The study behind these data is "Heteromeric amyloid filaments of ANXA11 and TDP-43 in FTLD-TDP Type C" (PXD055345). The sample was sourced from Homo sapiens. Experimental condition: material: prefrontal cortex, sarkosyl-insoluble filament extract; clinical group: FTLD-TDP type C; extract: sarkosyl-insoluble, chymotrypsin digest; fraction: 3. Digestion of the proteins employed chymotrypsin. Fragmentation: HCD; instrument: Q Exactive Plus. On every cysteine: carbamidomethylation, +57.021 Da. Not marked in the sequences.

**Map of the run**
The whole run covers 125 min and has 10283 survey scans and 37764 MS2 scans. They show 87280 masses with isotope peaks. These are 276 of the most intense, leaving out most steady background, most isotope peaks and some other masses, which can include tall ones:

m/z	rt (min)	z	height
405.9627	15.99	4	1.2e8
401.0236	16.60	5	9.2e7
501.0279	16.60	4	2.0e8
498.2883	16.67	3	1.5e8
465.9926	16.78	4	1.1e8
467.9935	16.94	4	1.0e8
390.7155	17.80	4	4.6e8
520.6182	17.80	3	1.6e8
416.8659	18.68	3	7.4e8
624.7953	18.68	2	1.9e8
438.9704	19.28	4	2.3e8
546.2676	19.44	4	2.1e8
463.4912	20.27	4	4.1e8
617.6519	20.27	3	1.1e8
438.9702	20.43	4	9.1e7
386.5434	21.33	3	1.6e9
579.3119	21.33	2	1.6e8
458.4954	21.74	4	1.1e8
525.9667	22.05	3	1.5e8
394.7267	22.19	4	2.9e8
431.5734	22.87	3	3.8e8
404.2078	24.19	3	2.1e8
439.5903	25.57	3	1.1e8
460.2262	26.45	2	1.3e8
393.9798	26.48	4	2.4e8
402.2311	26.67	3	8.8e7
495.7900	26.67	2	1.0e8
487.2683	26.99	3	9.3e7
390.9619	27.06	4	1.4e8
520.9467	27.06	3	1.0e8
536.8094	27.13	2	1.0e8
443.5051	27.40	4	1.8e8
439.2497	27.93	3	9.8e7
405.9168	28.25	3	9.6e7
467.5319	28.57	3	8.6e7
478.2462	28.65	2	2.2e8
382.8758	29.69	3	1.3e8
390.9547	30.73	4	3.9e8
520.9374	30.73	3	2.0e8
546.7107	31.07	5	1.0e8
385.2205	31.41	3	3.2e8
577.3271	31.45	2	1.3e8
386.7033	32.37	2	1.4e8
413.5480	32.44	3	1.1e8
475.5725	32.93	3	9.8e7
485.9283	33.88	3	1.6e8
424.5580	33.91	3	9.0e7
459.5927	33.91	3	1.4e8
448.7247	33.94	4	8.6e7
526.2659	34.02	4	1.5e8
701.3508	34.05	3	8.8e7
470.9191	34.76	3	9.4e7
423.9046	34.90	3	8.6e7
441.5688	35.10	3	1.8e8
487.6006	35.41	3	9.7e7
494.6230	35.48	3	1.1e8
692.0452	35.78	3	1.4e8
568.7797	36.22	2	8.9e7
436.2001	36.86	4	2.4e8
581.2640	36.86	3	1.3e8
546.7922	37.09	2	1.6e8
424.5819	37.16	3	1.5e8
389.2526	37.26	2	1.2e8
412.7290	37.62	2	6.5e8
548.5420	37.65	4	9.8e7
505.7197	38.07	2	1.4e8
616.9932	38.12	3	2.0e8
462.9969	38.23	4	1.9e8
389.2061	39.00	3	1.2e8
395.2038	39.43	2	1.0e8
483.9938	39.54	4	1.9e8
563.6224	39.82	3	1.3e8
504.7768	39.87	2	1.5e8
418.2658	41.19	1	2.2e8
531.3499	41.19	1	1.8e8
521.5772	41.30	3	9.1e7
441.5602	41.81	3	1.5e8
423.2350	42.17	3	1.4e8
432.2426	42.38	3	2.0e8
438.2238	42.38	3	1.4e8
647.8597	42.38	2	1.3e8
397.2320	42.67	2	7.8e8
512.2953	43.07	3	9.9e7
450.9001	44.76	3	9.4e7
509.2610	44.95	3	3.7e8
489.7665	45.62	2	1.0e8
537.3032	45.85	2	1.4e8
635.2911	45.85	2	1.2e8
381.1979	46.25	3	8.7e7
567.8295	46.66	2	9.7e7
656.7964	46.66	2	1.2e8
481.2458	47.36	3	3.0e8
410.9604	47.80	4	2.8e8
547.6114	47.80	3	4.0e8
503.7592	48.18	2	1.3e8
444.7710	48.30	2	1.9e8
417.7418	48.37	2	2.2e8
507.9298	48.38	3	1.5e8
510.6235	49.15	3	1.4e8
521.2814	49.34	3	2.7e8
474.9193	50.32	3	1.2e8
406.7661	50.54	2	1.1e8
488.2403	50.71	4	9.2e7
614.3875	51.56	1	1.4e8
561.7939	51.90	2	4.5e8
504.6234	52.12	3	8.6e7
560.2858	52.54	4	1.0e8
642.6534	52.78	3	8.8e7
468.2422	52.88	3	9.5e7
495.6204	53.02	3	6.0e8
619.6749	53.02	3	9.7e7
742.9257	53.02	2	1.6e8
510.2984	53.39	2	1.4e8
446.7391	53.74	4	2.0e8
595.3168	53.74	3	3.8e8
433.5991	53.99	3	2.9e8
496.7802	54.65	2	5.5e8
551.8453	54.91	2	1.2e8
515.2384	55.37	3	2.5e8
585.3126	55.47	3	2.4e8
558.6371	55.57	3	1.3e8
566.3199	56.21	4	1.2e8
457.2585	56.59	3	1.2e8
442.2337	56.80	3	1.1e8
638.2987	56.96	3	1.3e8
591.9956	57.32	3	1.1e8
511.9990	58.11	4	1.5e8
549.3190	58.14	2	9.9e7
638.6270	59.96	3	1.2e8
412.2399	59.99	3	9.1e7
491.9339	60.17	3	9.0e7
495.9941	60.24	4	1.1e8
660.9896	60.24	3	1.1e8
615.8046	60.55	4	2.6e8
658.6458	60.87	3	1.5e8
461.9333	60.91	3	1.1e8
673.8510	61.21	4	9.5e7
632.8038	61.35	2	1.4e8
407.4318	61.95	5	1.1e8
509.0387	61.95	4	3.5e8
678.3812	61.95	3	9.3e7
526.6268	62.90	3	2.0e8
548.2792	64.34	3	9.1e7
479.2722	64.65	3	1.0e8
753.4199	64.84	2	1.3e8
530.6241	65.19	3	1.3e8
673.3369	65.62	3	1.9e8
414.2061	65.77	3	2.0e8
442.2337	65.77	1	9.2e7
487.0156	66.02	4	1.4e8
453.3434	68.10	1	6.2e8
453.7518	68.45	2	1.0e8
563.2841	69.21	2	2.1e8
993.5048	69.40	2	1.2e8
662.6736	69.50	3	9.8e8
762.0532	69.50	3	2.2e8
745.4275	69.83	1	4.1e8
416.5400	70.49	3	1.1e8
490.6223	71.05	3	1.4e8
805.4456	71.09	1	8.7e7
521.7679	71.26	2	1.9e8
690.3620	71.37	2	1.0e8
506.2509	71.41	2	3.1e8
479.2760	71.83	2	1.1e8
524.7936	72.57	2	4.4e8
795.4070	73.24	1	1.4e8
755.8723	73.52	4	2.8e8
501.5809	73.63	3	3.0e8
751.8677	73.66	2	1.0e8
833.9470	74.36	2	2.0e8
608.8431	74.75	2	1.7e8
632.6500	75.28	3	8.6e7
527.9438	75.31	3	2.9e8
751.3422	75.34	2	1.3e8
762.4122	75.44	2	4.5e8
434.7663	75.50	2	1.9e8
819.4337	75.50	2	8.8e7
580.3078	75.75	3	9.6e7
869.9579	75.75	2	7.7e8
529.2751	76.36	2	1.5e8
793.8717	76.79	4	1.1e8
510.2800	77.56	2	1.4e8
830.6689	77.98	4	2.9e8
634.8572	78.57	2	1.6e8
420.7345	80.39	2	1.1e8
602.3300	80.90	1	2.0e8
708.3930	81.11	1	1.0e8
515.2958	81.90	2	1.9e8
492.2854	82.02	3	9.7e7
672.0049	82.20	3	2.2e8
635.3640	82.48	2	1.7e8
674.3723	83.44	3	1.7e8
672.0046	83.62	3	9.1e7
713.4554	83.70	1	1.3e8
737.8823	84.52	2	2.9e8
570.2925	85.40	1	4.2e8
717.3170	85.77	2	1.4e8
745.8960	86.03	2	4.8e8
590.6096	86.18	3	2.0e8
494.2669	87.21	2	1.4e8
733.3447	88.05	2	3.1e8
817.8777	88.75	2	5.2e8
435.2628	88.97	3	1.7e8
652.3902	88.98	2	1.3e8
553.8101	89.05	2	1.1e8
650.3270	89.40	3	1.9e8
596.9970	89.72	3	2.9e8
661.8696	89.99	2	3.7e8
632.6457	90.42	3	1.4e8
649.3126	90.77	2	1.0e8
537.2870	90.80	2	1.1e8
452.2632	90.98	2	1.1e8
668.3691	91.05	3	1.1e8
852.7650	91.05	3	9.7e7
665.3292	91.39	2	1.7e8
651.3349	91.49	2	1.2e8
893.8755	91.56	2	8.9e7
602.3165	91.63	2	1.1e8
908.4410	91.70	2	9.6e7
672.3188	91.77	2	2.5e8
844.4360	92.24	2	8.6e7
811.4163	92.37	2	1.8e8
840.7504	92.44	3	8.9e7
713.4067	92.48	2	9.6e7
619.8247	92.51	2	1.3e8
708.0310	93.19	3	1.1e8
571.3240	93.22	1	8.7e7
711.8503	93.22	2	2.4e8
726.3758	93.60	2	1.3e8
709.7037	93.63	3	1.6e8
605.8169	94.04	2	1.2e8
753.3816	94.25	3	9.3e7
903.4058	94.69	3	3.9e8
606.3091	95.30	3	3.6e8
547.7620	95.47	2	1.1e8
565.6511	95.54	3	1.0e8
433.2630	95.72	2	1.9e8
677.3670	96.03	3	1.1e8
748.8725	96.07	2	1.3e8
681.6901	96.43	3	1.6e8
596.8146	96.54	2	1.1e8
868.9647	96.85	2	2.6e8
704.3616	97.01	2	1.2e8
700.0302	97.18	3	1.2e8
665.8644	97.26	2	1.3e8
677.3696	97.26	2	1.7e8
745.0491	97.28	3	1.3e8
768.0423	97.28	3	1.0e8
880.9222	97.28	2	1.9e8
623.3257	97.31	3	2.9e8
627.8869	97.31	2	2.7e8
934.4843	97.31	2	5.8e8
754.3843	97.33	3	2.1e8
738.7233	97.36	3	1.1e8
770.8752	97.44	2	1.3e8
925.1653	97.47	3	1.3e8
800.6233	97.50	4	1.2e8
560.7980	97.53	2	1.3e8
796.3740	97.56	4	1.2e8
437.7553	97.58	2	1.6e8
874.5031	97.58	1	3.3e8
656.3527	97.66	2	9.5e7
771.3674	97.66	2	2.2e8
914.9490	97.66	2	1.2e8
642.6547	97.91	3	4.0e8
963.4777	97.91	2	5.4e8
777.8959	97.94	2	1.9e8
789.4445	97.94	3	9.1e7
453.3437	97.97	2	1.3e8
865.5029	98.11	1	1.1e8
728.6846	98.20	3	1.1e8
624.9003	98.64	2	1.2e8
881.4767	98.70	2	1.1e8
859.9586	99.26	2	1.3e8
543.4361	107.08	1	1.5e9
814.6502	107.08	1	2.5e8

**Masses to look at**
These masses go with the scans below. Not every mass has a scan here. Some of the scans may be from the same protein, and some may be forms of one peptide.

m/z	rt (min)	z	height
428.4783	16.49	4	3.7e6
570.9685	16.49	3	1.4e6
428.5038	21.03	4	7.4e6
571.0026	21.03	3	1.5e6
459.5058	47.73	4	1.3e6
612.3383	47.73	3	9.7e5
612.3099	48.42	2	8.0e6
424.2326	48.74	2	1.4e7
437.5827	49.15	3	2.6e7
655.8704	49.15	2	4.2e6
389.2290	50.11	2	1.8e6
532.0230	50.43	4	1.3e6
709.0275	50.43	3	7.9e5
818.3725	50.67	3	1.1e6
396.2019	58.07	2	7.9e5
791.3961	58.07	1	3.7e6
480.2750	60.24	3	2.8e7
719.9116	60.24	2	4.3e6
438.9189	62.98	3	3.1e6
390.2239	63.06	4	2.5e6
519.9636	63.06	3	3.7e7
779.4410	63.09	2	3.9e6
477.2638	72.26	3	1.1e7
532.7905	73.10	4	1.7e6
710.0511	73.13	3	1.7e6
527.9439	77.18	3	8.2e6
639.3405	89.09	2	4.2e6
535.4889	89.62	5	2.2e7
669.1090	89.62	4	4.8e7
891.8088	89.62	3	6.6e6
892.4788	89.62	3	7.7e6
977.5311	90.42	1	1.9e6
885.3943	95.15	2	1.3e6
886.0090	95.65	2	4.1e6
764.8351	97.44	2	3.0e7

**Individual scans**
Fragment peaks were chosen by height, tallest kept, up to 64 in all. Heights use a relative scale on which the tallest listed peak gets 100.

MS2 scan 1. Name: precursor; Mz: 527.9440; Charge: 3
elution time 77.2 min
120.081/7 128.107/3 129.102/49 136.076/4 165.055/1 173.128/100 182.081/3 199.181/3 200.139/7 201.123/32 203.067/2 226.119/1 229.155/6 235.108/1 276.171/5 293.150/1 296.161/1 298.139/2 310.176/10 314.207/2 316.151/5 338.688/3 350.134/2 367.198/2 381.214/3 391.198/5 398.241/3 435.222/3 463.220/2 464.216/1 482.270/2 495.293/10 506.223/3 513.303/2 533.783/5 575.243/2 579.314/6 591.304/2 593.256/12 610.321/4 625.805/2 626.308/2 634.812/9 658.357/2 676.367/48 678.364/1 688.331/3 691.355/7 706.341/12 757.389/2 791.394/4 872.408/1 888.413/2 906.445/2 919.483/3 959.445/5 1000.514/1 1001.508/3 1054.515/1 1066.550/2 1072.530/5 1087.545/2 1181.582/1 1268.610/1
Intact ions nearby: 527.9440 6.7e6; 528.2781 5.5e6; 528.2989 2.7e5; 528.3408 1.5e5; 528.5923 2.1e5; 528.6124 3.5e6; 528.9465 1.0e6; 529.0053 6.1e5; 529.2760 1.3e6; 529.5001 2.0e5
Top candidate: SLISDFKDPPTAKY
Probability: 0.99
Peaks accounted for:
- a2, 173.13
- y6, 676.37
- b2, 201.12
- internal-PPTAK, 495.29
- y2, 310.18
- y11(2+), 634.81
- immonium F, 120.08
- y12(2+), 691.36
- internal-AK, 200.14
- y5, 579.31
- internal-DFK, 391.20
- internal-ISD, 316.15
- y9(2+), 533.78
- internal-FK, 276.17
- y7, 791.39
- immonium Y, 136.08
- internal-DFKD, 506.22
- y6(2+), 338.69
- y8, 919.48
- internal-PTAK, 398.24
- y3, 381.21
- y1, 182.08
- internal-ISD-H2O, 298.14
- y6-H2O, 658.36
- y10(2+), 591.30
- internal-PPTA, 367.20
- internal-ISDF, 463.22
- internal-SD, 203.07
- internal-SDF, 350.13
- y11-H2O(2+) isotope, 626.31
- b3, 314.21
- y11-H2O(2+), 625.81
- y9, 1066.55
- y2-NH3, 293.15
- y11, 1268.61
- y10, 1181.58
- internal-PPT, 296.16

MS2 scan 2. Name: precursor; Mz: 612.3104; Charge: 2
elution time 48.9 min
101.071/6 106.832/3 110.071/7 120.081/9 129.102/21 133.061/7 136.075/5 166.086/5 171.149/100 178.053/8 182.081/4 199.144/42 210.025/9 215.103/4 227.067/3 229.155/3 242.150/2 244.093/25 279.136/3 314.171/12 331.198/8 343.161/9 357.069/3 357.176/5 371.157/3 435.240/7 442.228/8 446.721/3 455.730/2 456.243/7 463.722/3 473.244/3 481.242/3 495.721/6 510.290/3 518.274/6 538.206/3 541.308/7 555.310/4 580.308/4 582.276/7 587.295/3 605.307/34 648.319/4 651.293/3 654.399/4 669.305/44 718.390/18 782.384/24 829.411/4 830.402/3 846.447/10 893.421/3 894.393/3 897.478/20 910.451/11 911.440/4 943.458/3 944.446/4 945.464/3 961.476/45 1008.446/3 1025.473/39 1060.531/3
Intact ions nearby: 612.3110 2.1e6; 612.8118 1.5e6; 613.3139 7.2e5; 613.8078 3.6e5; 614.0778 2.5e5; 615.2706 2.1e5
Top candidate: VVDQLSM[Oxidation]RM[Oxidation]L
Probability: 0.99
Peaks accounted for:
- a2, 171.15
- y8-CH4SO, 961.48
- y5, 669.31
- b2, 199.14
- y8, 1025.47
- y5-CH4SO, 605.31
- internal-DQ, 244.09
- y6, 782.38
- y6-CH4SO, 718.39
- b3, 314.17
- y7, 910.45
- y7-CH4SO, 846.45
- internal-VDQ, 343.16
- b4, 442.23
- y4, 582.28
- internal-VDQL, 456.24
- y3, 435.24
- y4-CH4SO, 518.27
- immonium Q, 101.07
- internal-DQL, 357.18
- parent-CH4SO(2+), 580.31
- internal-VD, 215.10
- b5, 555.31
- y2, 279.14
- y7-H2O(2+), 446.72
- b8(2+), 473.24
- b8, 945.46
- y8-NH3, 1008.45
- y7-NH3, 893.42
- y5-H2O, 651.29
- y7(2+), 455.73
- internal-QL, 242.15

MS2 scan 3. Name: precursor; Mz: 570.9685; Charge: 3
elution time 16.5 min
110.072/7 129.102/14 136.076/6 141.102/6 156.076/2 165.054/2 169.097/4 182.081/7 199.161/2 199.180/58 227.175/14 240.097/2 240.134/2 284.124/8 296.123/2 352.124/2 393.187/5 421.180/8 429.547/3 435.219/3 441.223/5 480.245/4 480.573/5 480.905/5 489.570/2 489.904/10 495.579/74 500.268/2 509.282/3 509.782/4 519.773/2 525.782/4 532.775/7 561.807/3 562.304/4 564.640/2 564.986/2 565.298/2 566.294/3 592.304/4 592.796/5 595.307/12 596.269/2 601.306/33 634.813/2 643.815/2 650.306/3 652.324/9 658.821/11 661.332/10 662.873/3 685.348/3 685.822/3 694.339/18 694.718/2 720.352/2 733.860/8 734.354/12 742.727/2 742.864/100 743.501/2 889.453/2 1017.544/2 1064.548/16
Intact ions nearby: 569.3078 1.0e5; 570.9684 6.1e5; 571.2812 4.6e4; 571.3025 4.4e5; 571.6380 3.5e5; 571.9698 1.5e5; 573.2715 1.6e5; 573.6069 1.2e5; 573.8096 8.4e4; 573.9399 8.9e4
Top candidate: LIPADHPSRKKGDNY
Probability: 0.99
Peaks accounted for:
- y13(2+), 742.86
- y13(3+), 495.58
- a2, 199.18
- y10(2+), 601.31
- y12(2+), 694.34
- y9, 1064.55
- b2, 227.18
- y13-NH3(2+), 734.35
- y11(2+), 658.82
- internal-PADH, 421.18
- internal-PAD, 284.12
- y13-H2O(2+), 733.86
- immonium H, 110.07
- y9(2+), 532.78
- y1, 182.08
- immonium Y, 136.08
- internal-PA-CO, 141.10
- y10-NH3(2+), 592.80
- internal-PA, 169.10
- y10-H2O(2+), 592.30
- y11-NH3(2+), 650.31
- y12-NH3(2+), 685.82
- y2, 296.12
- parent-NH3(3+), 565.30
- y5, 596.27

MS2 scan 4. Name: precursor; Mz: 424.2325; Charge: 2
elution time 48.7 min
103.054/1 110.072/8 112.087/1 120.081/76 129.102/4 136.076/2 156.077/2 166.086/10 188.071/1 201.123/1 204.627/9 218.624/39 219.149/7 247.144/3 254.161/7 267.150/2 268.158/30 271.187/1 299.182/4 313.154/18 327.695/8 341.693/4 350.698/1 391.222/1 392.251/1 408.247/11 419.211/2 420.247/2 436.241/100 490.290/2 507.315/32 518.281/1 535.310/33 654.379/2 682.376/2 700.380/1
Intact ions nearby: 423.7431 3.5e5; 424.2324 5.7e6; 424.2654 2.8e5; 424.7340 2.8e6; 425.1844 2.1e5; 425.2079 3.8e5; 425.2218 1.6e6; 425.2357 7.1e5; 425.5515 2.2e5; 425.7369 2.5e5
Top candidate: RAAHVFF
Probability: 0.98
Peaks accounted for:
- b4, 436.24
- immonium F, 120.08
- b4(2+), 218.62
- b5, 535.31
- a5, 507.32
- b5(2+), 268.16
- y2, 313.15
- a4, 408.25
- y1, 166.09
- immonium H, 110.07
- internal-VF-CO, 219.15
- b6(2+), 341.69
- b3, 299.18
- internal-VF, 247.14
- b4-NH3, 419.21
- a6, 654.38
- b6, 682.38
- a3, 271.19
- b5-NH3, 518.28
- immonium R-NH3, 112.09

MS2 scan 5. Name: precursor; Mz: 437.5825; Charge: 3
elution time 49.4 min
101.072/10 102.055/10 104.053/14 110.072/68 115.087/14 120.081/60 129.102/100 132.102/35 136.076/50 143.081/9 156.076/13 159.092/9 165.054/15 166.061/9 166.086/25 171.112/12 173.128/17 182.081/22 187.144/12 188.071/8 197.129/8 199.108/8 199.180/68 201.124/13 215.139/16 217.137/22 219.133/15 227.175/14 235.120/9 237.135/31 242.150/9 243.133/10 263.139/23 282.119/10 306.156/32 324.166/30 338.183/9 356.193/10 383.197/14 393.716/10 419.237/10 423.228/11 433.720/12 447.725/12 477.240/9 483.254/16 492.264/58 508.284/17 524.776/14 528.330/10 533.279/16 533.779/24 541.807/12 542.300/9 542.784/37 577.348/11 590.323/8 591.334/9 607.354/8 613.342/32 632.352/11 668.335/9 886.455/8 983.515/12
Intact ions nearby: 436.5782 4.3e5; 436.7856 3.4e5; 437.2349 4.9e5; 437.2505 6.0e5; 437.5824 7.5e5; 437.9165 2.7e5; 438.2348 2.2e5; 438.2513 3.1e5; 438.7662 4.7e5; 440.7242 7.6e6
Top candidate: LITPSEKSVHSL
Probability: 0.99
Peaks accounted for:
- immonium H, 110.07
- a2, 199.18
- y9(2+), 492.26
- y10(2+), 542.78
- y1, 132.10
- internal-SVH-H2O, 306.16
- internal-SVH, 324.17
- y10-H2O(2+), 533.78
- y9-H2O(2+), 483.25
- y2, 219.13
- b2, 227.18
- y2-H2O, 201.12
- y9, 983.52
- immonium E, 102.06
- y3, 356.19
- y3-H2O, 338.18
- y5, 542.30
- y8, 886.46
- b11(2+), 590.32

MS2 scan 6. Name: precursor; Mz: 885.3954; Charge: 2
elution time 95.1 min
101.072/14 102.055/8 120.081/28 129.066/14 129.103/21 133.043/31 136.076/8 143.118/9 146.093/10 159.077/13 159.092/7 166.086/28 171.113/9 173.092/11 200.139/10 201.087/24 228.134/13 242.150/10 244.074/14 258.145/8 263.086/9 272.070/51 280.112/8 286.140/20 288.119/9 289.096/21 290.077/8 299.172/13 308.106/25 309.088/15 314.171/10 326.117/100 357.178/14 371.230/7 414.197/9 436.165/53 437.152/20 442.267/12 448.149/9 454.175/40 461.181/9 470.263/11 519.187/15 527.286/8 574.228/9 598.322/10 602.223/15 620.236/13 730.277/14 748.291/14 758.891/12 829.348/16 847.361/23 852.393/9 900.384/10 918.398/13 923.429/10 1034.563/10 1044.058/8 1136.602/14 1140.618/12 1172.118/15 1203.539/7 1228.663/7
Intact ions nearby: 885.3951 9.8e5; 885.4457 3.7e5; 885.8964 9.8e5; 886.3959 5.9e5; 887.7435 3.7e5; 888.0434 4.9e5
Top candidate: SAECATQVALDGIQCF
Probability: 0.99
Peaks accounted for:
- y2, 326.12
- y3-H2O, 436.17
- y3, 454.18
- immonium C(cam), 133.04
- immonium F, 120.08
- y1, 166.09
- y2-H2O, 308.11
- b8, 847.36
- internal-LDG, 286.14
- y3-NH3, 437.15
- b8-H2O, 829.35
- b6-H2O, 602.22
- b5, 519.19
- b7-H2O, 730.28
- b7, 748.29
- immonium Q, 101.07
- internal-ALDG, 357.18
- b2, 159.08
- internal-QVA, 299.17
- b9, 918.40
- b6, 620.24
- y8, 923.43
- b9-H2O, 900.38
- y7, 852.39
- b4, 448.15
- internal-DGIQ, 414.20
- internal-CATQ, 461.18
- b3, 288.12
- immonium E, 102.06
- b12, 1203.54

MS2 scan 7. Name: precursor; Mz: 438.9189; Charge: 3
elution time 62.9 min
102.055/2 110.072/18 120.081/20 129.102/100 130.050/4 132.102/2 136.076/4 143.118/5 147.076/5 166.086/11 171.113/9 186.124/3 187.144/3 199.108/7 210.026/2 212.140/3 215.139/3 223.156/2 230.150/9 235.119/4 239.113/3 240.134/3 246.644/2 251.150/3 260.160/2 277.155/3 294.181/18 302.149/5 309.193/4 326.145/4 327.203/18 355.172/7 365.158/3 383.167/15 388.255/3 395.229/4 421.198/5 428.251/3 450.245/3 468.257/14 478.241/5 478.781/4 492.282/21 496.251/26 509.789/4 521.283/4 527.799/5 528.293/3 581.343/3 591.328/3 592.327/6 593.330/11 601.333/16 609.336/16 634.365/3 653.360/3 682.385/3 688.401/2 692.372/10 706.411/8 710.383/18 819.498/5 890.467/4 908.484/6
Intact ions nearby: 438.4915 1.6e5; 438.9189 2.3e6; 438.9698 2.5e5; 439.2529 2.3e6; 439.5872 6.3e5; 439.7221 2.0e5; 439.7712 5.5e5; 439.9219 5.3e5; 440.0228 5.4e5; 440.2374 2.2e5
Top candidate: IGSTHILTPTKF
Probability: 0.99
Peaks accounted for:
- b5, 496.25
- y4, 492.28
- immonium F, 120.08
- y2, 294.18
- internal-PTK, 327.20
- immonium H, 110.07
- b6, 609.34
- y11(2+), 601.33
- internal-GSTH, 383.17
- a5, 468.26
- y1, 166.09
- y5, 593.33
- b2, 171.11
- a3, 230.15
- y6, 706.41
- internal-TP, 199.11
- y11-H2O(2+), 592.33
- y7, 819.50
- a2, 143.12
- b5-H2O, 478.24
- y8(2+), 478.78
- y3, 395.23
- internal-PTK-H2O, 309.19
- internal-STH, 326.15
- y2-NH3, 277.16
- internal-HI, 251.15
- internal-LT, 215.14
- internal-TH, 239.11
- a6, 581.34
- b6-H2O, 591.33
- b3-H2O, 240.13
- internal-TPTK, 428.25
- internal-LT-CO, 187.14
- y4(2+), 246.64
- internal-HI-CO, 223.16
- y6-H2O, 688.40

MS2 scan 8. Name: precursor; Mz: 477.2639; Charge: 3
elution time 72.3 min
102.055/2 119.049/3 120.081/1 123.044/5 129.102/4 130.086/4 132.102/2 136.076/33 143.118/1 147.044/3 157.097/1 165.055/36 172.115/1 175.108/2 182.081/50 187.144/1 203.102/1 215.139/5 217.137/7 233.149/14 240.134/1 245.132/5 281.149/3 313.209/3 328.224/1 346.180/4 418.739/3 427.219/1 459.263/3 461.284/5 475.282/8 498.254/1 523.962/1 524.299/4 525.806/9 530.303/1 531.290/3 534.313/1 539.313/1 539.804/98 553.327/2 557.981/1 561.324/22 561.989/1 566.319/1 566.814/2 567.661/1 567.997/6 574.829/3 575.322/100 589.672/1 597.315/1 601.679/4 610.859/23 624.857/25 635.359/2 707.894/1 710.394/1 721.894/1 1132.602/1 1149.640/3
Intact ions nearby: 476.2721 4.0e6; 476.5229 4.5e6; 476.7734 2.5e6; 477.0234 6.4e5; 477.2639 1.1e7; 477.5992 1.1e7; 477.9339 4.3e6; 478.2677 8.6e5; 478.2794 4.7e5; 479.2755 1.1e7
Top candidate: RREPLPSLEAVY
Probability: 0.99
Peaks accounted for:
- b10(2+), 575.32
- b9(2+), 539.80
- y1, 182.08
- immonium Y, 136.08
- b11(2+), 624.86
- b8(2+), 475.28
- y2, 281.15
- b7(2+), 418.74
- b10, 1149.64
- b9-NH3(2+), 531.29
- b2, 313.21
- b5-NH3, 635.36
- b10-NH3(2+), 566.81
- immonium E, 102.06
- b10-NH3, 1132.60
- b10-H2O(2+), 566.32
- internal-PSLE, 427.22
- internal-PSLEA, 498.25

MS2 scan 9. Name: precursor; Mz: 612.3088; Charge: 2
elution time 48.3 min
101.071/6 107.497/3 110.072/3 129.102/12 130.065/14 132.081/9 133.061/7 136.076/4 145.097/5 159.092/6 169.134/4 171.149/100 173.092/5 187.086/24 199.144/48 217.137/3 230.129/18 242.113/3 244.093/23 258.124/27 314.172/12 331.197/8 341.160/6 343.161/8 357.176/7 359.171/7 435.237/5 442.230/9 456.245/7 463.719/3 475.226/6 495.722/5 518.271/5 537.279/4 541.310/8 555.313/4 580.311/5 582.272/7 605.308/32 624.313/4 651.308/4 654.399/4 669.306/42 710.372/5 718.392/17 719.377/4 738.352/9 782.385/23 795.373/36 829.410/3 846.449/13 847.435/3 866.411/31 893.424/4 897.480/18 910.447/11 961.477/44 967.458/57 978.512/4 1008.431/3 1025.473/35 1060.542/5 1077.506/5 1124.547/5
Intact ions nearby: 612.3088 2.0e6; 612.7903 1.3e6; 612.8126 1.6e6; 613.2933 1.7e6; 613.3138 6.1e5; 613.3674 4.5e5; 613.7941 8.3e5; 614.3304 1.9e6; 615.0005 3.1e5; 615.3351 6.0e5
Same precursor as scan 2. Shared peaks include that scan's b4, b5, y3, y4, y5, y6, y7 and y8.
Top candidate: VVDQLSM[Oxidation]RM[Oxidation]L
Probability: 0.99
Peaks accounted for:
- a2, 171.15
- b2, 199.14
- y8-CH4SO, 961.48
- y5, 669.31
- y8, 1025.47
- y5-CH4SO, 605.31
- y6, 782.39
- y6-CH4SO, 718.39
- y7-CH4SO, 846.45
- b3, 314.17
- y7, 910.45
- b4, 442.23
- internal-VDQ, 343.16
- internal-DQL, 357.18
- y4, 582.27
- internal-VDQL, 456.25
- immonium Q, 101.07
- y3, 435.24
- parent-CH4SO(2+), 580.31
- y9, 1124.55
- y9-CH4SO, 1060.54
- b5, 555.31
- y7-NH3, 893.42

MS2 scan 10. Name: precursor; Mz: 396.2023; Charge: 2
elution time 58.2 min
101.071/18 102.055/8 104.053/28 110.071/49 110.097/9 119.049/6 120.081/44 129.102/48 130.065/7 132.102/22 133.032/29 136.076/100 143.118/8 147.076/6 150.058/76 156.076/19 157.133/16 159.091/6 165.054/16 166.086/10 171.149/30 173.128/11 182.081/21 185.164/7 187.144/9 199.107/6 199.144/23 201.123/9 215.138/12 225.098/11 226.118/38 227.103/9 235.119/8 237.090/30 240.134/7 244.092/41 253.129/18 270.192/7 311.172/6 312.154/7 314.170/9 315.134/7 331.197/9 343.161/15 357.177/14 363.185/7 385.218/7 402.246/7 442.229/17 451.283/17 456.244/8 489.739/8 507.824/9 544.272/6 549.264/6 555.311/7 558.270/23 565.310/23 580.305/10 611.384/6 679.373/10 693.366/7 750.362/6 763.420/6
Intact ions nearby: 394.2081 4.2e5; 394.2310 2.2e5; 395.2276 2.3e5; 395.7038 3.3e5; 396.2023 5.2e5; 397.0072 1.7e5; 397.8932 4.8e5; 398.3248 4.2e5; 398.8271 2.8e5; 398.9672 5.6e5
Compared with scan 9, the neutral mass is about 432.21 Da lighter. Recurring here: that scan's b2, b3, b4 and b5. Shifted by that mass: that scan's y4 to 150.06 (y1 here), y5 to 237.09 (y2 here).
Top candidate: VVDQLSM
Probability: 0.99
Peaks accounted for:
- y1, 150.06
- a2, 171.15
- y2, 237.09
- immonium M, 104.05
- b2, 199.14
- immonium Q, 101.07
- b4, 442.23
- internal-VDQ, 343.16
- internal-DQL, 357.18
- b3, 314.17
- internal-VDQL, 456.24
- b5, 555.31

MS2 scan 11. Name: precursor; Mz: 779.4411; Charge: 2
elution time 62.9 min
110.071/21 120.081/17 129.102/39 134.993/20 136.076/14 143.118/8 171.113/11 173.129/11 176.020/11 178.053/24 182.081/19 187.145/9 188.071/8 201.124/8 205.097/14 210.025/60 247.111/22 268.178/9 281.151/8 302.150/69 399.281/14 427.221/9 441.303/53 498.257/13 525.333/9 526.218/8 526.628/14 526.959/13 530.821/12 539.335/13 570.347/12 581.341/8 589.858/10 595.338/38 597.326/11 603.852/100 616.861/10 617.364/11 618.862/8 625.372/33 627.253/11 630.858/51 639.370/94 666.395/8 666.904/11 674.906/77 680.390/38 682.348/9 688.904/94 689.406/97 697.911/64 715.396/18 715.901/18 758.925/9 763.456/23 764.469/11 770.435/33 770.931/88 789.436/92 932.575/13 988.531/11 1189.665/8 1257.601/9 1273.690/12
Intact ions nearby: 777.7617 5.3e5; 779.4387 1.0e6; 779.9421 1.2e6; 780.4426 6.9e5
Relative to scan 8, this peptide measures about 128.10 Da heavier. Shared peaks include scan 8's y1 and y2. Shifted by that mass, divided by the ion's charge: scan 8's b2 to 441.30 (b3 here), b8(2+) to 539.34 (b9(2+) here), b9(2+) to 603.85 (b10(2+) here), b10(2+) to 639.37 (b11(2+) here), b11(2+) to 688.90 (b12(2+) here).
Top candidate: KRREPLPSLEAVY
Probability: 0.99
Peaks accounted for:
- b10(2+), 603.85
- b12(2+) isotope, 689.41
- b11(2+), 639.37
- b12(2+), 688.90
- parent-NH3(2+), 770.93
- b3, 441.30
- b11-NH3(2+), 630.86
- b10-NH3(2+), 595.34
- b12-NH3(2+), 680.39
- parent-H2O(2+), 770.44
- b6-NH3, 763.46
- y1, 182.08
- y12(2+) isotope, 715.90
- y12(2+), 715.40
- immonium Y, 136.08
- internal-PSLEA, 498.26
- b9(2+), 539.34
- y11, 1273.69
- b4, 570.35
- b9-NH3(2+), 530.82
- internal-PSLEAV, 597.33
- internal-AV, 171.11
- y9, 988.53
- internal-SL-CO, 173.13
- internal-PSLE, 427.22
- b2-NH3, 268.18
- internal-AV-CO, 143.12
- y2, 281.15
- b10-NH3, 1189.67
- internal-SL, 201.12

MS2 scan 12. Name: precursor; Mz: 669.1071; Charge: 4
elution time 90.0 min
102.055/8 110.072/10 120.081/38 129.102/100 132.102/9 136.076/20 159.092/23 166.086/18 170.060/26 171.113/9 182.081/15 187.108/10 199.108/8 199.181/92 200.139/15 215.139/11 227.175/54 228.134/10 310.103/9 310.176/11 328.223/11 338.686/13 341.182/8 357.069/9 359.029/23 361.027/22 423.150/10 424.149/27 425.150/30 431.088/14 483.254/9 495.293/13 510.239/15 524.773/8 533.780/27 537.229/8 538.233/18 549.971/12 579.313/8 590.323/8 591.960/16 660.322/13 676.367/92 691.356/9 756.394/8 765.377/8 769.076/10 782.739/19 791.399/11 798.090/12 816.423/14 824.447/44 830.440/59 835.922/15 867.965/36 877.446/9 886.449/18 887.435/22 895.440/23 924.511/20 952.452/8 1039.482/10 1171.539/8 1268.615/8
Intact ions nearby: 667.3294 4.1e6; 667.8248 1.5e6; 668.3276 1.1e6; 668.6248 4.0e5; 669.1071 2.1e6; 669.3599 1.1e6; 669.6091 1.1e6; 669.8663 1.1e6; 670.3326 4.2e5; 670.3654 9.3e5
Against scan 1, this peptide measures about 1091.59 Da heavier. Shared peaks include scan 1's y2, y5, y6, y6(2+), y7, y9(2+), y11 and y12(2+).
Top candidate: LITPSEKSVHSLISDFKDPPTAKY
Probability: 0.90
Peaks accounted for:
- a2, 199.18
- y6, 676.37
- b2, 227.18
- immonium F, 120.08
- y9(2+), 533.78
- immonium Y, 136.08
- y21(3+), 782.74
- y1, 182.08
- y22(3+), 816.42
- y6(2+), 338.69
- internal-PPTAK, 495.29
- y2, 310.18
- b3, 328.22
- y7, 791.40
- immonium H, 110.07
- y12(2+), 691.36
- b11(2+), 590.32
- y11, 1268.62
- immonium E, 102.06
- internal-KDP, 341.18
- y9-H2O(2+), 524.77
- y5, 579.31

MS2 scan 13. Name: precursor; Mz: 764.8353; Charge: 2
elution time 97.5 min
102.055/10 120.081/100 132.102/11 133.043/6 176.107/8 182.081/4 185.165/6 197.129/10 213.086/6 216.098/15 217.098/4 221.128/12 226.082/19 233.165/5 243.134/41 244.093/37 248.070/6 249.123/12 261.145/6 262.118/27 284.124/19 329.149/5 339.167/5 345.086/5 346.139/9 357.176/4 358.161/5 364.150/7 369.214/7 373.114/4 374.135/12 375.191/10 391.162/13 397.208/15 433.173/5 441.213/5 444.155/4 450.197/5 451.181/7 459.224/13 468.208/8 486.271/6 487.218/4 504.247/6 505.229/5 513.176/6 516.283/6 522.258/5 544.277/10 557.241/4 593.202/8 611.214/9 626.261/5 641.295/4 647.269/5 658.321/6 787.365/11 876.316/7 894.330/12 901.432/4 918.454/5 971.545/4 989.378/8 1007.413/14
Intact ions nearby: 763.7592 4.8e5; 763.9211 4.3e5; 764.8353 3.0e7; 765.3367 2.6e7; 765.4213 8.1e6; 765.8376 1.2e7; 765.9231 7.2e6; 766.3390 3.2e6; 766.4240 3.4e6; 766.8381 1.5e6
Top candidate: FTDSCPDALFNEL
Probability: 0.99
Peaks accounted for:
- immonium F, 120.08
- y2-H2O, 243.13
- internal-NE, 244.09
- internal-FN, 262.12
- internal-NE-H2O, 226.08
- internal-PDA, 284.12
- internal-NE-CO, 216.10
- internal-PDAL, 397.21
- b9, 1007.41
- internal-FNE, 391.16
- b8, 894.33
- a2, 221.13
- b2, 249.12
- y1, 132.10
- immonium E, 102.06
- y3, 375.19
- internal-PDALF, 544.28
- b5, 611.21
- b3-H2O, 346.14
- b5-H2O, 593.20
- b4, 451.18
- b3, 364.15
- b8-H2O, 876.32
- y2, 261.15
- internal-SC, 248.07
- y4-H2O, 504.25
- internal-PD, 213.09
- internal-PDALFN, 658.32
- immonium C(cam), 133.04
- b4-H2O, 433.17
- y4, 522.26
- y8, 918.45
- y3-NH3, 358.16
- y4-NH3, 505.23
- internal-CPDA, 444.16
- y8-NH3, 901.43
- y3-H2O, 357.18

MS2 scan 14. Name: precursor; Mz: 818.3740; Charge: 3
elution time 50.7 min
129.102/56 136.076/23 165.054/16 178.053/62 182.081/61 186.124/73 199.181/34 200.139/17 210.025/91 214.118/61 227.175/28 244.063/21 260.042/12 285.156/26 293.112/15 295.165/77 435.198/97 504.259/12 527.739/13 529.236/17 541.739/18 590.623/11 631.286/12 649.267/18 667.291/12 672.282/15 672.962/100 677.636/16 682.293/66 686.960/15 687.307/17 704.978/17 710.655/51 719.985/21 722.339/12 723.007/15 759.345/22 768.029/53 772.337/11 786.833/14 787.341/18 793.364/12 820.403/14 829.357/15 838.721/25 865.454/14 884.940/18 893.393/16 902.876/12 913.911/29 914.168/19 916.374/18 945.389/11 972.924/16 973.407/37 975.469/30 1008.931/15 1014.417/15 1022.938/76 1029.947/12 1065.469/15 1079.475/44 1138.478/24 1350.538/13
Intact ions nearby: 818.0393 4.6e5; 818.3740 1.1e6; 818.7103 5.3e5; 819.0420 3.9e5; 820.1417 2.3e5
Top candidate: NVAKACDEGHCTAKDCAGVILY isolated at M+1
Probability: 0.90
Peaks accounted for:
- y2, 295.17
- b19(2+), 1022.94
- a2, 186.12
- y1, 182.08
- b2, 214.12
- b20(2+), 1079.48
- b18(2+), 973.41
- b3, 285.16
- immonium Y, 136.08
- b7, 759.35
- b10(2+), 541.74
- b12(2+), 672.28
- b19-NH3(2+), 1014.42
- b15(2+), 829.36

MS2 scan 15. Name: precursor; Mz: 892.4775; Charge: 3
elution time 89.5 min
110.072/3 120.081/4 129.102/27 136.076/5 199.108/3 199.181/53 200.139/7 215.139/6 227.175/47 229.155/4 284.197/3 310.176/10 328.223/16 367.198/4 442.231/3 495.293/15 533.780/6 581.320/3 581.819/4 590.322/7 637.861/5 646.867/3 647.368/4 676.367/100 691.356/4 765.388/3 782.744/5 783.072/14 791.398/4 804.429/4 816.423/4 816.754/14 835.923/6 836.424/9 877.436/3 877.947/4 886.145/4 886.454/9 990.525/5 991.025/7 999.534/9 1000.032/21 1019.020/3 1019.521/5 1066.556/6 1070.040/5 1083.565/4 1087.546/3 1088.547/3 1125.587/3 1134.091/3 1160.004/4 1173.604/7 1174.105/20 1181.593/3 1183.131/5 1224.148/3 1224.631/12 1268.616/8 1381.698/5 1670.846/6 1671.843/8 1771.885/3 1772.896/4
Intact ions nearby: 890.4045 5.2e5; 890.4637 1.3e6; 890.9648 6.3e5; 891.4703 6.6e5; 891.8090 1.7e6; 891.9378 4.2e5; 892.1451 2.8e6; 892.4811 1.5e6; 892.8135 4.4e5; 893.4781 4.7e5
Top candidate: LITPSEKSVHSLISDFKDPPTAKY isolated at M+2
Probability: 0.90
Peaks accounted for:
- y6, 676.37
- a2, 199.18
- b2, 227.18
- b18(2+) isotope, 1000.03
- b22-NH3(2+), 1174.11
- b3, 328.22
- internal-PPTAK, 495.29
- y22(3+) isotope, 816.75
- y2, 310.18
- b18(2+), 999.53
- y11, 1268.62
- b18-NH3(2+), 991.03
- y21(2+), 1173.60
- internal-AK, 200.14
- b11(2+), 590.32
- y9, 1066.56
- internal-IT, 215.14
- y9(2+), 533.78
- immonium Y, 136.08
- y12, 1381.70
- b18-H2O(2+), 990.53
- b12-H2O(2+), 637.86
- b15(2+), 804.43
- immonium F, 120.08
- parent-NH3(3+), 886.15
- y12(2+), 691.36
- internal-PPTA, 367.20
- b12(2+) isotope, 647.37
- y22(3+), 816.42
- y7, 791.40
- b11-H2O(2+) isotope, 581.82
- b12(2+), 646.87
- internal-PSEK, 442.23
- immonium H, 110.07
- y10, 1181.59
- b11-H2O(2+), 581.32
- internal-TP, 199.11

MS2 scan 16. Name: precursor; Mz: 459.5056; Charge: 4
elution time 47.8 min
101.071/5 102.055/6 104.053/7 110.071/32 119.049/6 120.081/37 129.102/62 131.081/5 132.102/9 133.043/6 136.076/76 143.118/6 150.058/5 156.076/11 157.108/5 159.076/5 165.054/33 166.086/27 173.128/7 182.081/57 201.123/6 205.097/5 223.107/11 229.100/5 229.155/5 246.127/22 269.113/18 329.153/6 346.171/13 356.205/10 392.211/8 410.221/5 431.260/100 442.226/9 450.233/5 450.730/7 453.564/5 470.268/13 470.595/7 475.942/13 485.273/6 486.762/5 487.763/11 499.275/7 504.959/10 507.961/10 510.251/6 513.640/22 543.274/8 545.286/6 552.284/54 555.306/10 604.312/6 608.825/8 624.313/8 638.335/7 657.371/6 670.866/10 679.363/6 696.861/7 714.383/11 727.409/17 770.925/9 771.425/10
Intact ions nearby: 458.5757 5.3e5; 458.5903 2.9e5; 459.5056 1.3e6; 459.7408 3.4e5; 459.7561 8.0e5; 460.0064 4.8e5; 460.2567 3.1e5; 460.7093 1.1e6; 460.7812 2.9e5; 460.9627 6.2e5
Top candidate: KEQKNRDLKEALISY
Probability: 0.90
Peaks accounted for:
- immonium Y, 136.08
- y1, 182.08
- y2, 269.11
- b12(2+), 727.41
- b11(2+), 670.87
- b12(3+), 485.27
- immonium E, 102.06
- b7(2+), 450.23
- immonium Q, 101.07

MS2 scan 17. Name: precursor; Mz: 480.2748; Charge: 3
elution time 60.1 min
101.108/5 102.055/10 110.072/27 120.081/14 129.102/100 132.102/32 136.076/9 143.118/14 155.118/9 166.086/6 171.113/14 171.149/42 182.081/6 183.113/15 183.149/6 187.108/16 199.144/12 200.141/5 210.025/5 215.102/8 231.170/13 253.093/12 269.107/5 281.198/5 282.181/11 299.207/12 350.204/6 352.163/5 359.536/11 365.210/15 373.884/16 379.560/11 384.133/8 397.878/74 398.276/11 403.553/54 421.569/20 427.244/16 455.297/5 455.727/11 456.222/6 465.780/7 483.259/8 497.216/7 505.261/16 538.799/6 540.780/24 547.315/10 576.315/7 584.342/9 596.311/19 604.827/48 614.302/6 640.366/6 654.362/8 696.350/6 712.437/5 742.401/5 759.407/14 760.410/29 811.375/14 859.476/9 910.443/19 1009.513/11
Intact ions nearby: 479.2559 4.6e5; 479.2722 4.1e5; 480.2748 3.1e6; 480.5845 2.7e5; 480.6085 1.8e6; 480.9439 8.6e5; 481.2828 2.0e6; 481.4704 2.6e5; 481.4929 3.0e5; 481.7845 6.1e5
Top candidate: KAVVGEKIMHDVI
Probability: 0.99
Peaks accounted for:
- b11(2+), 604.83
- y1, 132.10
- immonium H, 110.07
- b11-NH3(2+), 596.31
- b2-NH3, 183.11
- y2, 231.17
- b3, 299.21
- b3-NH3, 282.18
- b4, 398.28
- immonium E, 102.06
- b10(2+), 547.32
- b6, 584.34
- internal-MHD, 384.13
- y4, 483.26
- b12(2+), 654.36
- internal-IMHD, 497.22
- y5, 614.30
- b10-NH3(2+), 538.80
- b2, 200.14
- b7, 712.44
- b3-H2O, 281.20
- b5, 455.30
- internal-HDV, 352.16
- a1, 101.11

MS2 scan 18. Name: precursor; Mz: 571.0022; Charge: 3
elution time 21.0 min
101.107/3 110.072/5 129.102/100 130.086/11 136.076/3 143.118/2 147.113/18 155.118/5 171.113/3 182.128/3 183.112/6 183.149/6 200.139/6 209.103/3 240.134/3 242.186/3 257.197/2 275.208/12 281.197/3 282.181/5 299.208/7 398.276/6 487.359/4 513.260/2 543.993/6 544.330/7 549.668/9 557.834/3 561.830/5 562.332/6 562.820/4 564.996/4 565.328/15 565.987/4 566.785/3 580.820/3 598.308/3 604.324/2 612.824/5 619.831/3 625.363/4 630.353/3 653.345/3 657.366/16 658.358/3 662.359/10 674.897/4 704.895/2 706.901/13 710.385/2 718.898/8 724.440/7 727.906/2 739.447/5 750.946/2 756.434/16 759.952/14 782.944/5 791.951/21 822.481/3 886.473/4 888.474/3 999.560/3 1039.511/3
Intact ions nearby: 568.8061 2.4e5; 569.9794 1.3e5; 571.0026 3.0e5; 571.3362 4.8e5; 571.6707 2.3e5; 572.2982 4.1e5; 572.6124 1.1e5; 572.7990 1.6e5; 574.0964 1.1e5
Compared with scan 17, the neutral mass is about 272.18 Da heavier. The peaks in common include scan 17's b2, b3 and b4. Moved by the same mass: that scan's y5 to 886.47 (y7 here).
Top candidate: KAVVGEKIM[Oxidation]HDVIKK
Probability: 0.99
Peaks accounted for:
- y1-H2O, 129.10
- y14(2+), 791.95
- y1, 147.11
- y11(2+), 657.37
- y13(2+), 756.43
- parent-NH3(3+), 565.33
- y14-CH4SO(2+), 759.95
- y12(2+), 706.90
- y2, 275.21
- y1-NH3, 130.09
- b12(2+), 662.36
- parent-CH4SO(3+), 549.67
- b13(2+), 718.90
- y13-CH4SO(2+), 724.44
- b3, 299.21
- b2-NH3, 183.11
- b2, 200.14
- b4, 398.28
- b11(2+), 612.82
- b14(2+), 782.94
- y6, 739.45
- b3-NH3, 282.18
- immonium H, 110.07
- y11-CH4SO(2+), 625.36
- y12-CH4SO(2+), 674.90
- y4, 487.36
- parent-H2O(3+), 565.00
- y7, 886.47
- a1, 101.11
- b3-H2O, 281.20
- internal-KI, 242.19
- y7-CH4SO, 822.48
- b2-H2O, 182.13
- y8, 999.56
- internal-AV, 171.11
- internal-AV-CO, 143.12
- y2-H2O, 257.20
- b13-NH3(2+), 710.39

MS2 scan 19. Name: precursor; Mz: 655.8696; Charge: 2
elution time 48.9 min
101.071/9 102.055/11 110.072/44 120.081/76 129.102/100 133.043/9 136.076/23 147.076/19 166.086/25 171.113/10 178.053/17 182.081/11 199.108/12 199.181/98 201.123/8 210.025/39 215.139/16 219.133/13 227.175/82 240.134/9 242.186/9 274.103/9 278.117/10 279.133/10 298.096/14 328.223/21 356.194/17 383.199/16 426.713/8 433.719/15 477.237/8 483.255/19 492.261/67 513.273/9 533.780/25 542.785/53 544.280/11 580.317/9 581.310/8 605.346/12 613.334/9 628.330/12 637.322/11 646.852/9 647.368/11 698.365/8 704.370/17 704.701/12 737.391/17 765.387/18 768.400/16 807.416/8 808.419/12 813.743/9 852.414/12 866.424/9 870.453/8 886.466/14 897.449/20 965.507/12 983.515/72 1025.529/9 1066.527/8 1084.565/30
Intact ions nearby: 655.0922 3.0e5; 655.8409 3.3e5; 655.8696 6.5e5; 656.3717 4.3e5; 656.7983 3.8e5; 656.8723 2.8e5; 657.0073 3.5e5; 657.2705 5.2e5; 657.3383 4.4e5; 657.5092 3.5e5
Same neutral mass as scan 5, at another charge. The peaks in common include scan 5's b2, y2, y3, y8, y9, y9(2+) and y10(2+).
Top candidate: LITPSEKSVHSL
Probability: 0.90
Peaks accounted for:
- a2, 199.18
- b2, 227.18
- y9, 983.52
- y9(2+), 492.26
- y10(2+), 542.79
- immonium H, 110.07
- y10, 1084.57
- y10-H2O(2+), 533.78
- b3, 328.22
- y9-H2O(2+), 483.26
- y3, 356.19
- internal-IT, 215.14
- y8, 886.47
- y2, 219.13
- y9-H2O, 965.51
- internal-TP, 199.11
- internal-PSEKSV, 628.33
- immonium E, 102.06
- internal-TP-CO, 171.11
- y2-H2O, 201.12

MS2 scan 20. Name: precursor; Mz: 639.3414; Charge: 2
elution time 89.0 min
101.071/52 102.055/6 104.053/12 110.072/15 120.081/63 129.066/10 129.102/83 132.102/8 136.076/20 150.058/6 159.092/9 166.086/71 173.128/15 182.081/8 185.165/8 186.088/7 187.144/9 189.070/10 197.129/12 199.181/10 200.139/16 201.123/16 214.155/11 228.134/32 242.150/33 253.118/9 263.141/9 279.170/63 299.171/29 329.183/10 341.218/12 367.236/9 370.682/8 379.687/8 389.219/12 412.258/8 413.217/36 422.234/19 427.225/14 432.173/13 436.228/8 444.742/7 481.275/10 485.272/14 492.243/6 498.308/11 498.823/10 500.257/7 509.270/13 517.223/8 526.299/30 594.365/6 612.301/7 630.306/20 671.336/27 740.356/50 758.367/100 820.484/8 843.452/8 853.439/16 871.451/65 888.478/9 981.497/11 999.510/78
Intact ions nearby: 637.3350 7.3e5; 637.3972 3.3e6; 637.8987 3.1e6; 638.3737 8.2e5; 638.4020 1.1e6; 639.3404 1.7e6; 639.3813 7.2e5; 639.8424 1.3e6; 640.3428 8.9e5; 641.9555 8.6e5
Top candidate: AGIKDGESLQLF
Probability: 0.99
Peaks accounted for:
- b8, 758.37
- b10, 999.51
- y1, 166.09
- b9, 871.45
- immonium F, 120.08
- y2, 279.17
- a2, 101.07
- b8-H2O, 740.36
- b3, 242.15
- b7, 671.34
- b9-H2O, 853.44
- internal-SL, 201.12
- internal-SL-CO, 173.13
- b9-H2O(2+), 427.23
- b5, 485.27
- y3-H2O, 389.22
- b10-H2O, 981.50
- a3, 214.16
- internal-SLQ, 329.18
- b2, 129.07
- b9(2+), 436.23
- b8(2+), 379.69
- b8-H2O(2+), 370.68
- a9, 843.45
- b10(2+), 500.26
- immonium E, 102.06

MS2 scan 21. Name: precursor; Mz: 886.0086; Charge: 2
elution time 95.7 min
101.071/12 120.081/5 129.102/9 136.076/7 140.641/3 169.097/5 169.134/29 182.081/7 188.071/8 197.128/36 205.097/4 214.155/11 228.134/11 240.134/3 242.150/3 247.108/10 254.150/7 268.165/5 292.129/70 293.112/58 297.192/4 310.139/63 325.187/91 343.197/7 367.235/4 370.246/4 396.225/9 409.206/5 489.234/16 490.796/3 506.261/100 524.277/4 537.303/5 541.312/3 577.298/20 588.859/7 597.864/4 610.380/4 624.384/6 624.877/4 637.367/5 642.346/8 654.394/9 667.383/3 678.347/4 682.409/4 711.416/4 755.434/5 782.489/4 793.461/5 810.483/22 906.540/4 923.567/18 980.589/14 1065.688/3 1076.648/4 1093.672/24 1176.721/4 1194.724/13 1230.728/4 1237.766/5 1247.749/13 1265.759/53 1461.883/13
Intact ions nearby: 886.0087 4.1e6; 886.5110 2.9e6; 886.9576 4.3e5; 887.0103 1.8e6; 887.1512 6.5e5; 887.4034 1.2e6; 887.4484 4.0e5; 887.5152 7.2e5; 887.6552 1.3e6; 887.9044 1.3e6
Top candidate: KQLGNLGVLGITAPVQY
Probability: 0.99
Peaks accounted for:
- y4, 506.26
- internal-PVQ, 325.19
- y2-H2O, 292.13
- y2, 310.14
- y2-NH3, 293.11
- b13, 1265.76
- internal-PV, 197.13
- internal-PV-CO, 169.13
- b11, 1093.67
- b8, 810.48
- y5, 577.30
- b9, 923.57
- y4-NH3, 489.23
- b10, 980.59
- b13-H2O, 1247.75
- b15, 1461.88
- b12, 1194.72
- immonium Q, 101.07
- internal-QL-CO, 214.16
- internal-NL, 228.13
- internal-APVQ, 396.23
- b6, 654.39
- b12-H2O(2+), 588.86
- internal-GITA, 343.20
- immonium Y, 136.08
- y1, 182.08
- b8-NH3, 793.46
- a13, 1237.77
- b6-NH3, 637.37
- y3, 409.21
- internal-APV, 268.17
- internal-AP, 169.10
- y6, 678.35
- b12(2+), 597.86
- b11-NH3, 1076.65
- b3, 370.25
- b9-NH3, 906.54
- a8, 782.49
- b7, 711.42
- b5, 541.31
- b2-NH3, 240.13
- b10(2+), 490.80
- internal-QL, 242.15

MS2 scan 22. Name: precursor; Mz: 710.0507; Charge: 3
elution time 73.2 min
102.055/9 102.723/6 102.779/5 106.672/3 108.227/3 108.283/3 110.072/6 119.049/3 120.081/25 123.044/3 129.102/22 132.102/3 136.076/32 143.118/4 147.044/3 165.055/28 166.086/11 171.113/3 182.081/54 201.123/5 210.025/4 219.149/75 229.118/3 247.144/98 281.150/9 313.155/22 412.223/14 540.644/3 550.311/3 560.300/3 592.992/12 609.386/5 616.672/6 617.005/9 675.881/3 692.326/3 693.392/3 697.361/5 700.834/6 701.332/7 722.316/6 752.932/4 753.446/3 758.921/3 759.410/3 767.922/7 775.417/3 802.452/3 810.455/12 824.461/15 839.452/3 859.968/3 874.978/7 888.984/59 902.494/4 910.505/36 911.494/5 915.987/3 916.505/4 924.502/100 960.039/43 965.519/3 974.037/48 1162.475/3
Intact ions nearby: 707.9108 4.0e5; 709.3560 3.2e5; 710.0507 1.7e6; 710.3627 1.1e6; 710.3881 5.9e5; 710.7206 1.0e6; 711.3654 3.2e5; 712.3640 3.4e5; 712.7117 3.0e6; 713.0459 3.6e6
Relative to scan 11, the neutral mass is about 570.26 Da heavier. Recurring here: that scan's y1 and y2. Shifted by that mass, divided by the ion's charge: that scan's b9(2+) to 824.46 (b14(2+) here), b10(2+) to 888.98 (b15(2+) here), b11(2+) to 924.50 (b16(2+) here), b12(2+) to 974.04 (b17(2+) here).
Top candidate: VEDINKRREPLPSLEAVY
Probability: 0.90
Peaks accounted for:
- b16(2+), 924.50
- b15(2+), 888.98
- y1, 182.08
- b17(2+), 974.04
- immonium Y, 136.08
- b14(2+), 824.46
- immonium E, 102.06
- y2, 281.15
- b13(2+), 767.92
- a2, 201.12
- b13-H2O(2+), 758.92
- b11(2+), 675.88
- b16-NH3(2+), 915.99
- b2, 229.12
- b13-NH3(2+), 759.41
- b17-NH3(2+), 965.52

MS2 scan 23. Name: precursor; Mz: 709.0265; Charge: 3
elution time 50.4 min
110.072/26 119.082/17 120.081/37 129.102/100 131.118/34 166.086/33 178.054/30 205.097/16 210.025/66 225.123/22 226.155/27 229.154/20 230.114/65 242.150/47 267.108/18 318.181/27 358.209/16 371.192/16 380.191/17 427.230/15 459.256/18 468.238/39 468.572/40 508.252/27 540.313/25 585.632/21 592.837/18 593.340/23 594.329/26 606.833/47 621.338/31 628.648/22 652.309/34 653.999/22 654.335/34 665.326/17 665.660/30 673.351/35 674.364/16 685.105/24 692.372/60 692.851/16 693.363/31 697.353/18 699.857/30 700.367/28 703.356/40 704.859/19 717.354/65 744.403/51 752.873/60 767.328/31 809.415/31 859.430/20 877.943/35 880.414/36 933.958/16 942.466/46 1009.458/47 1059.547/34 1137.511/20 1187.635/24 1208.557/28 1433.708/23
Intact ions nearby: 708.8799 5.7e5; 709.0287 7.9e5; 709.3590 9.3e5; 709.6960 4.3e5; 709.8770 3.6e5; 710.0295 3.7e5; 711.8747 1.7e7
Top candidate: LQEHLAPKAQEIDRSNEF
Probability: 0.99
Peaks accounted for:
- y12(2+), 717.35
- y13(2+), 752.87
- b6, 692.37
- y8, 1009.46
- b2, 242.15
- y16(2+), 942.47
- parent-NH3(3+), 703.36
- immonium F, 120.08
- y7, 880.41
- y15(2+), 877.94
- y5, 652.31
- y1, 166.09
- b5, 621.34
- y14(2+), 809.42
- y6, 767.33
- y10, 1208.56
- internal-PK, 226.16
- b4, 508.25
- immonium H, 110.07
- a5, 593.34
- y12, 1433.71
- b2-NH3, 225.12
- y16(3+), 628.65
- y15(3+), 585.63
- y9, 1137.51
- internal-EH, 267.11
- internal-EHL, 380.19
- b3, 371.19
- b6-H2O, 674.36
- y16-NH3(2+), 933.96

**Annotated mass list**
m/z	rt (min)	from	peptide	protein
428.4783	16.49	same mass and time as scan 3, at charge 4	LIPADHPSRKKGDNY	FARS2
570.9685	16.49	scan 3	LIPADHPSRKKGDNY	FARS2
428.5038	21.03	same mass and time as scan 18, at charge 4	KAVVGEKIM[Oxidation]HDVIKK	STXBP1
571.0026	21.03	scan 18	KAVVGEKIM[Oxidation]HDVIKK	STXBP1
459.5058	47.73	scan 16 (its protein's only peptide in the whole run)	KEQKNRDLKEALISY	SNX4 (rests on one peptide)
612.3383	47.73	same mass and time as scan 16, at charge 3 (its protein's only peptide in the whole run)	KEQKNRDLKEALISY	SNX4 (rests on one peptide)
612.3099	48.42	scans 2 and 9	VVDQLSM[Oxidation]RM[Oxidation]L	STXBP1
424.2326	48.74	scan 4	RAAHVFF	STXBP1
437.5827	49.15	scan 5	LITPSEKSVHSL	STXBP1
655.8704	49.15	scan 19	LITPSEKSVHSL	STXBP1
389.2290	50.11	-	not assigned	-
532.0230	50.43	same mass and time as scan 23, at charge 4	LQEHLAPKAQEIDRSNEF	IVD
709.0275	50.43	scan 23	LQEHLAPKAQEIDRSNEF	IVD
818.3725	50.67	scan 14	NVAKACDEGHCTAKDCAGVILY isolated at M+1	IVD
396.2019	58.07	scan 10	VVDQLSM	STXBP1
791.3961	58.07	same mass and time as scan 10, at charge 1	VVDQLSM	STXBP1
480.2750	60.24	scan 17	KAVVGEKIMHDVI	STXBP1
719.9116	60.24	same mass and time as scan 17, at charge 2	KAVVGEKIMHDVI	STXBP1
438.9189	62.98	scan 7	IGSTHILTPTKF	a variant or close relative of STXBP1
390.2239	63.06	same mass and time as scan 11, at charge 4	KRREPLPSLEAVY	STXBP1
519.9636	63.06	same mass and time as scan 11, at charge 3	KRREPLPSLEAVY	STXBP1
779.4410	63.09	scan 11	KRREPLPSLEAVY	STXBP1
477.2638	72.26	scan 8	RREPLPSLEAVY	STXBP1
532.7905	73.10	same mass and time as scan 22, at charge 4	VEDINKRREPLPSLEAVY	STXBP1
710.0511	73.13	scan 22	VEDINKRREPLPSLEAVY	STXBP1
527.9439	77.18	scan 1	SLISDFKDPPTAKY	STXBP1
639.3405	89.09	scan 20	AGIKDGESLQLF	FARS2
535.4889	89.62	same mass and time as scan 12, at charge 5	LITPSEKSVHSLISDFKDPPTAKY	STXBP1
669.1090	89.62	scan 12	LITPSEKSVHSLISDFKDPPTAKY	STXBP1
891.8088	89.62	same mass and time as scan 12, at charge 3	LITPSEKSVHSLISDFKDPPTAKY	STXBP1
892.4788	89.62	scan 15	LITPSEKSVHSLISDFKDPPTAKY isolated at M+2	STXBP1
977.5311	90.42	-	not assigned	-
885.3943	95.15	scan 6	SAECATQVALDGIQCF	IVD
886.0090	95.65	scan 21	KQLGNLGVLGITAPVQY	IVD
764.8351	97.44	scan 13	FTDSCPDALFNEL	STXBP1

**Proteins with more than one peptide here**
- Scans 1, 2, 4, 5, 7, 8, 9, 10, 11, 12, 13, 15, 17, 18, 19 and 22: 13 peptides of Syntaxin-binding protein 1 (STXBP1, P61764) or of its close relatives.
- Scans 3 and 20: 2 peptides of Phenylalanine--tRNA ligase, mitochondrial (FARS2, O95363). These scans cover residues 130-144 and 207-218 of its 451 residues.
- Scans 6, 14, 21 and 23: 4 peptides of Isovaleryl-CoA dehydrogenase, mitochondrial (IVD, P26440). These scans cover residues 60-77, 85-101 and 345-382 of its 426 residues.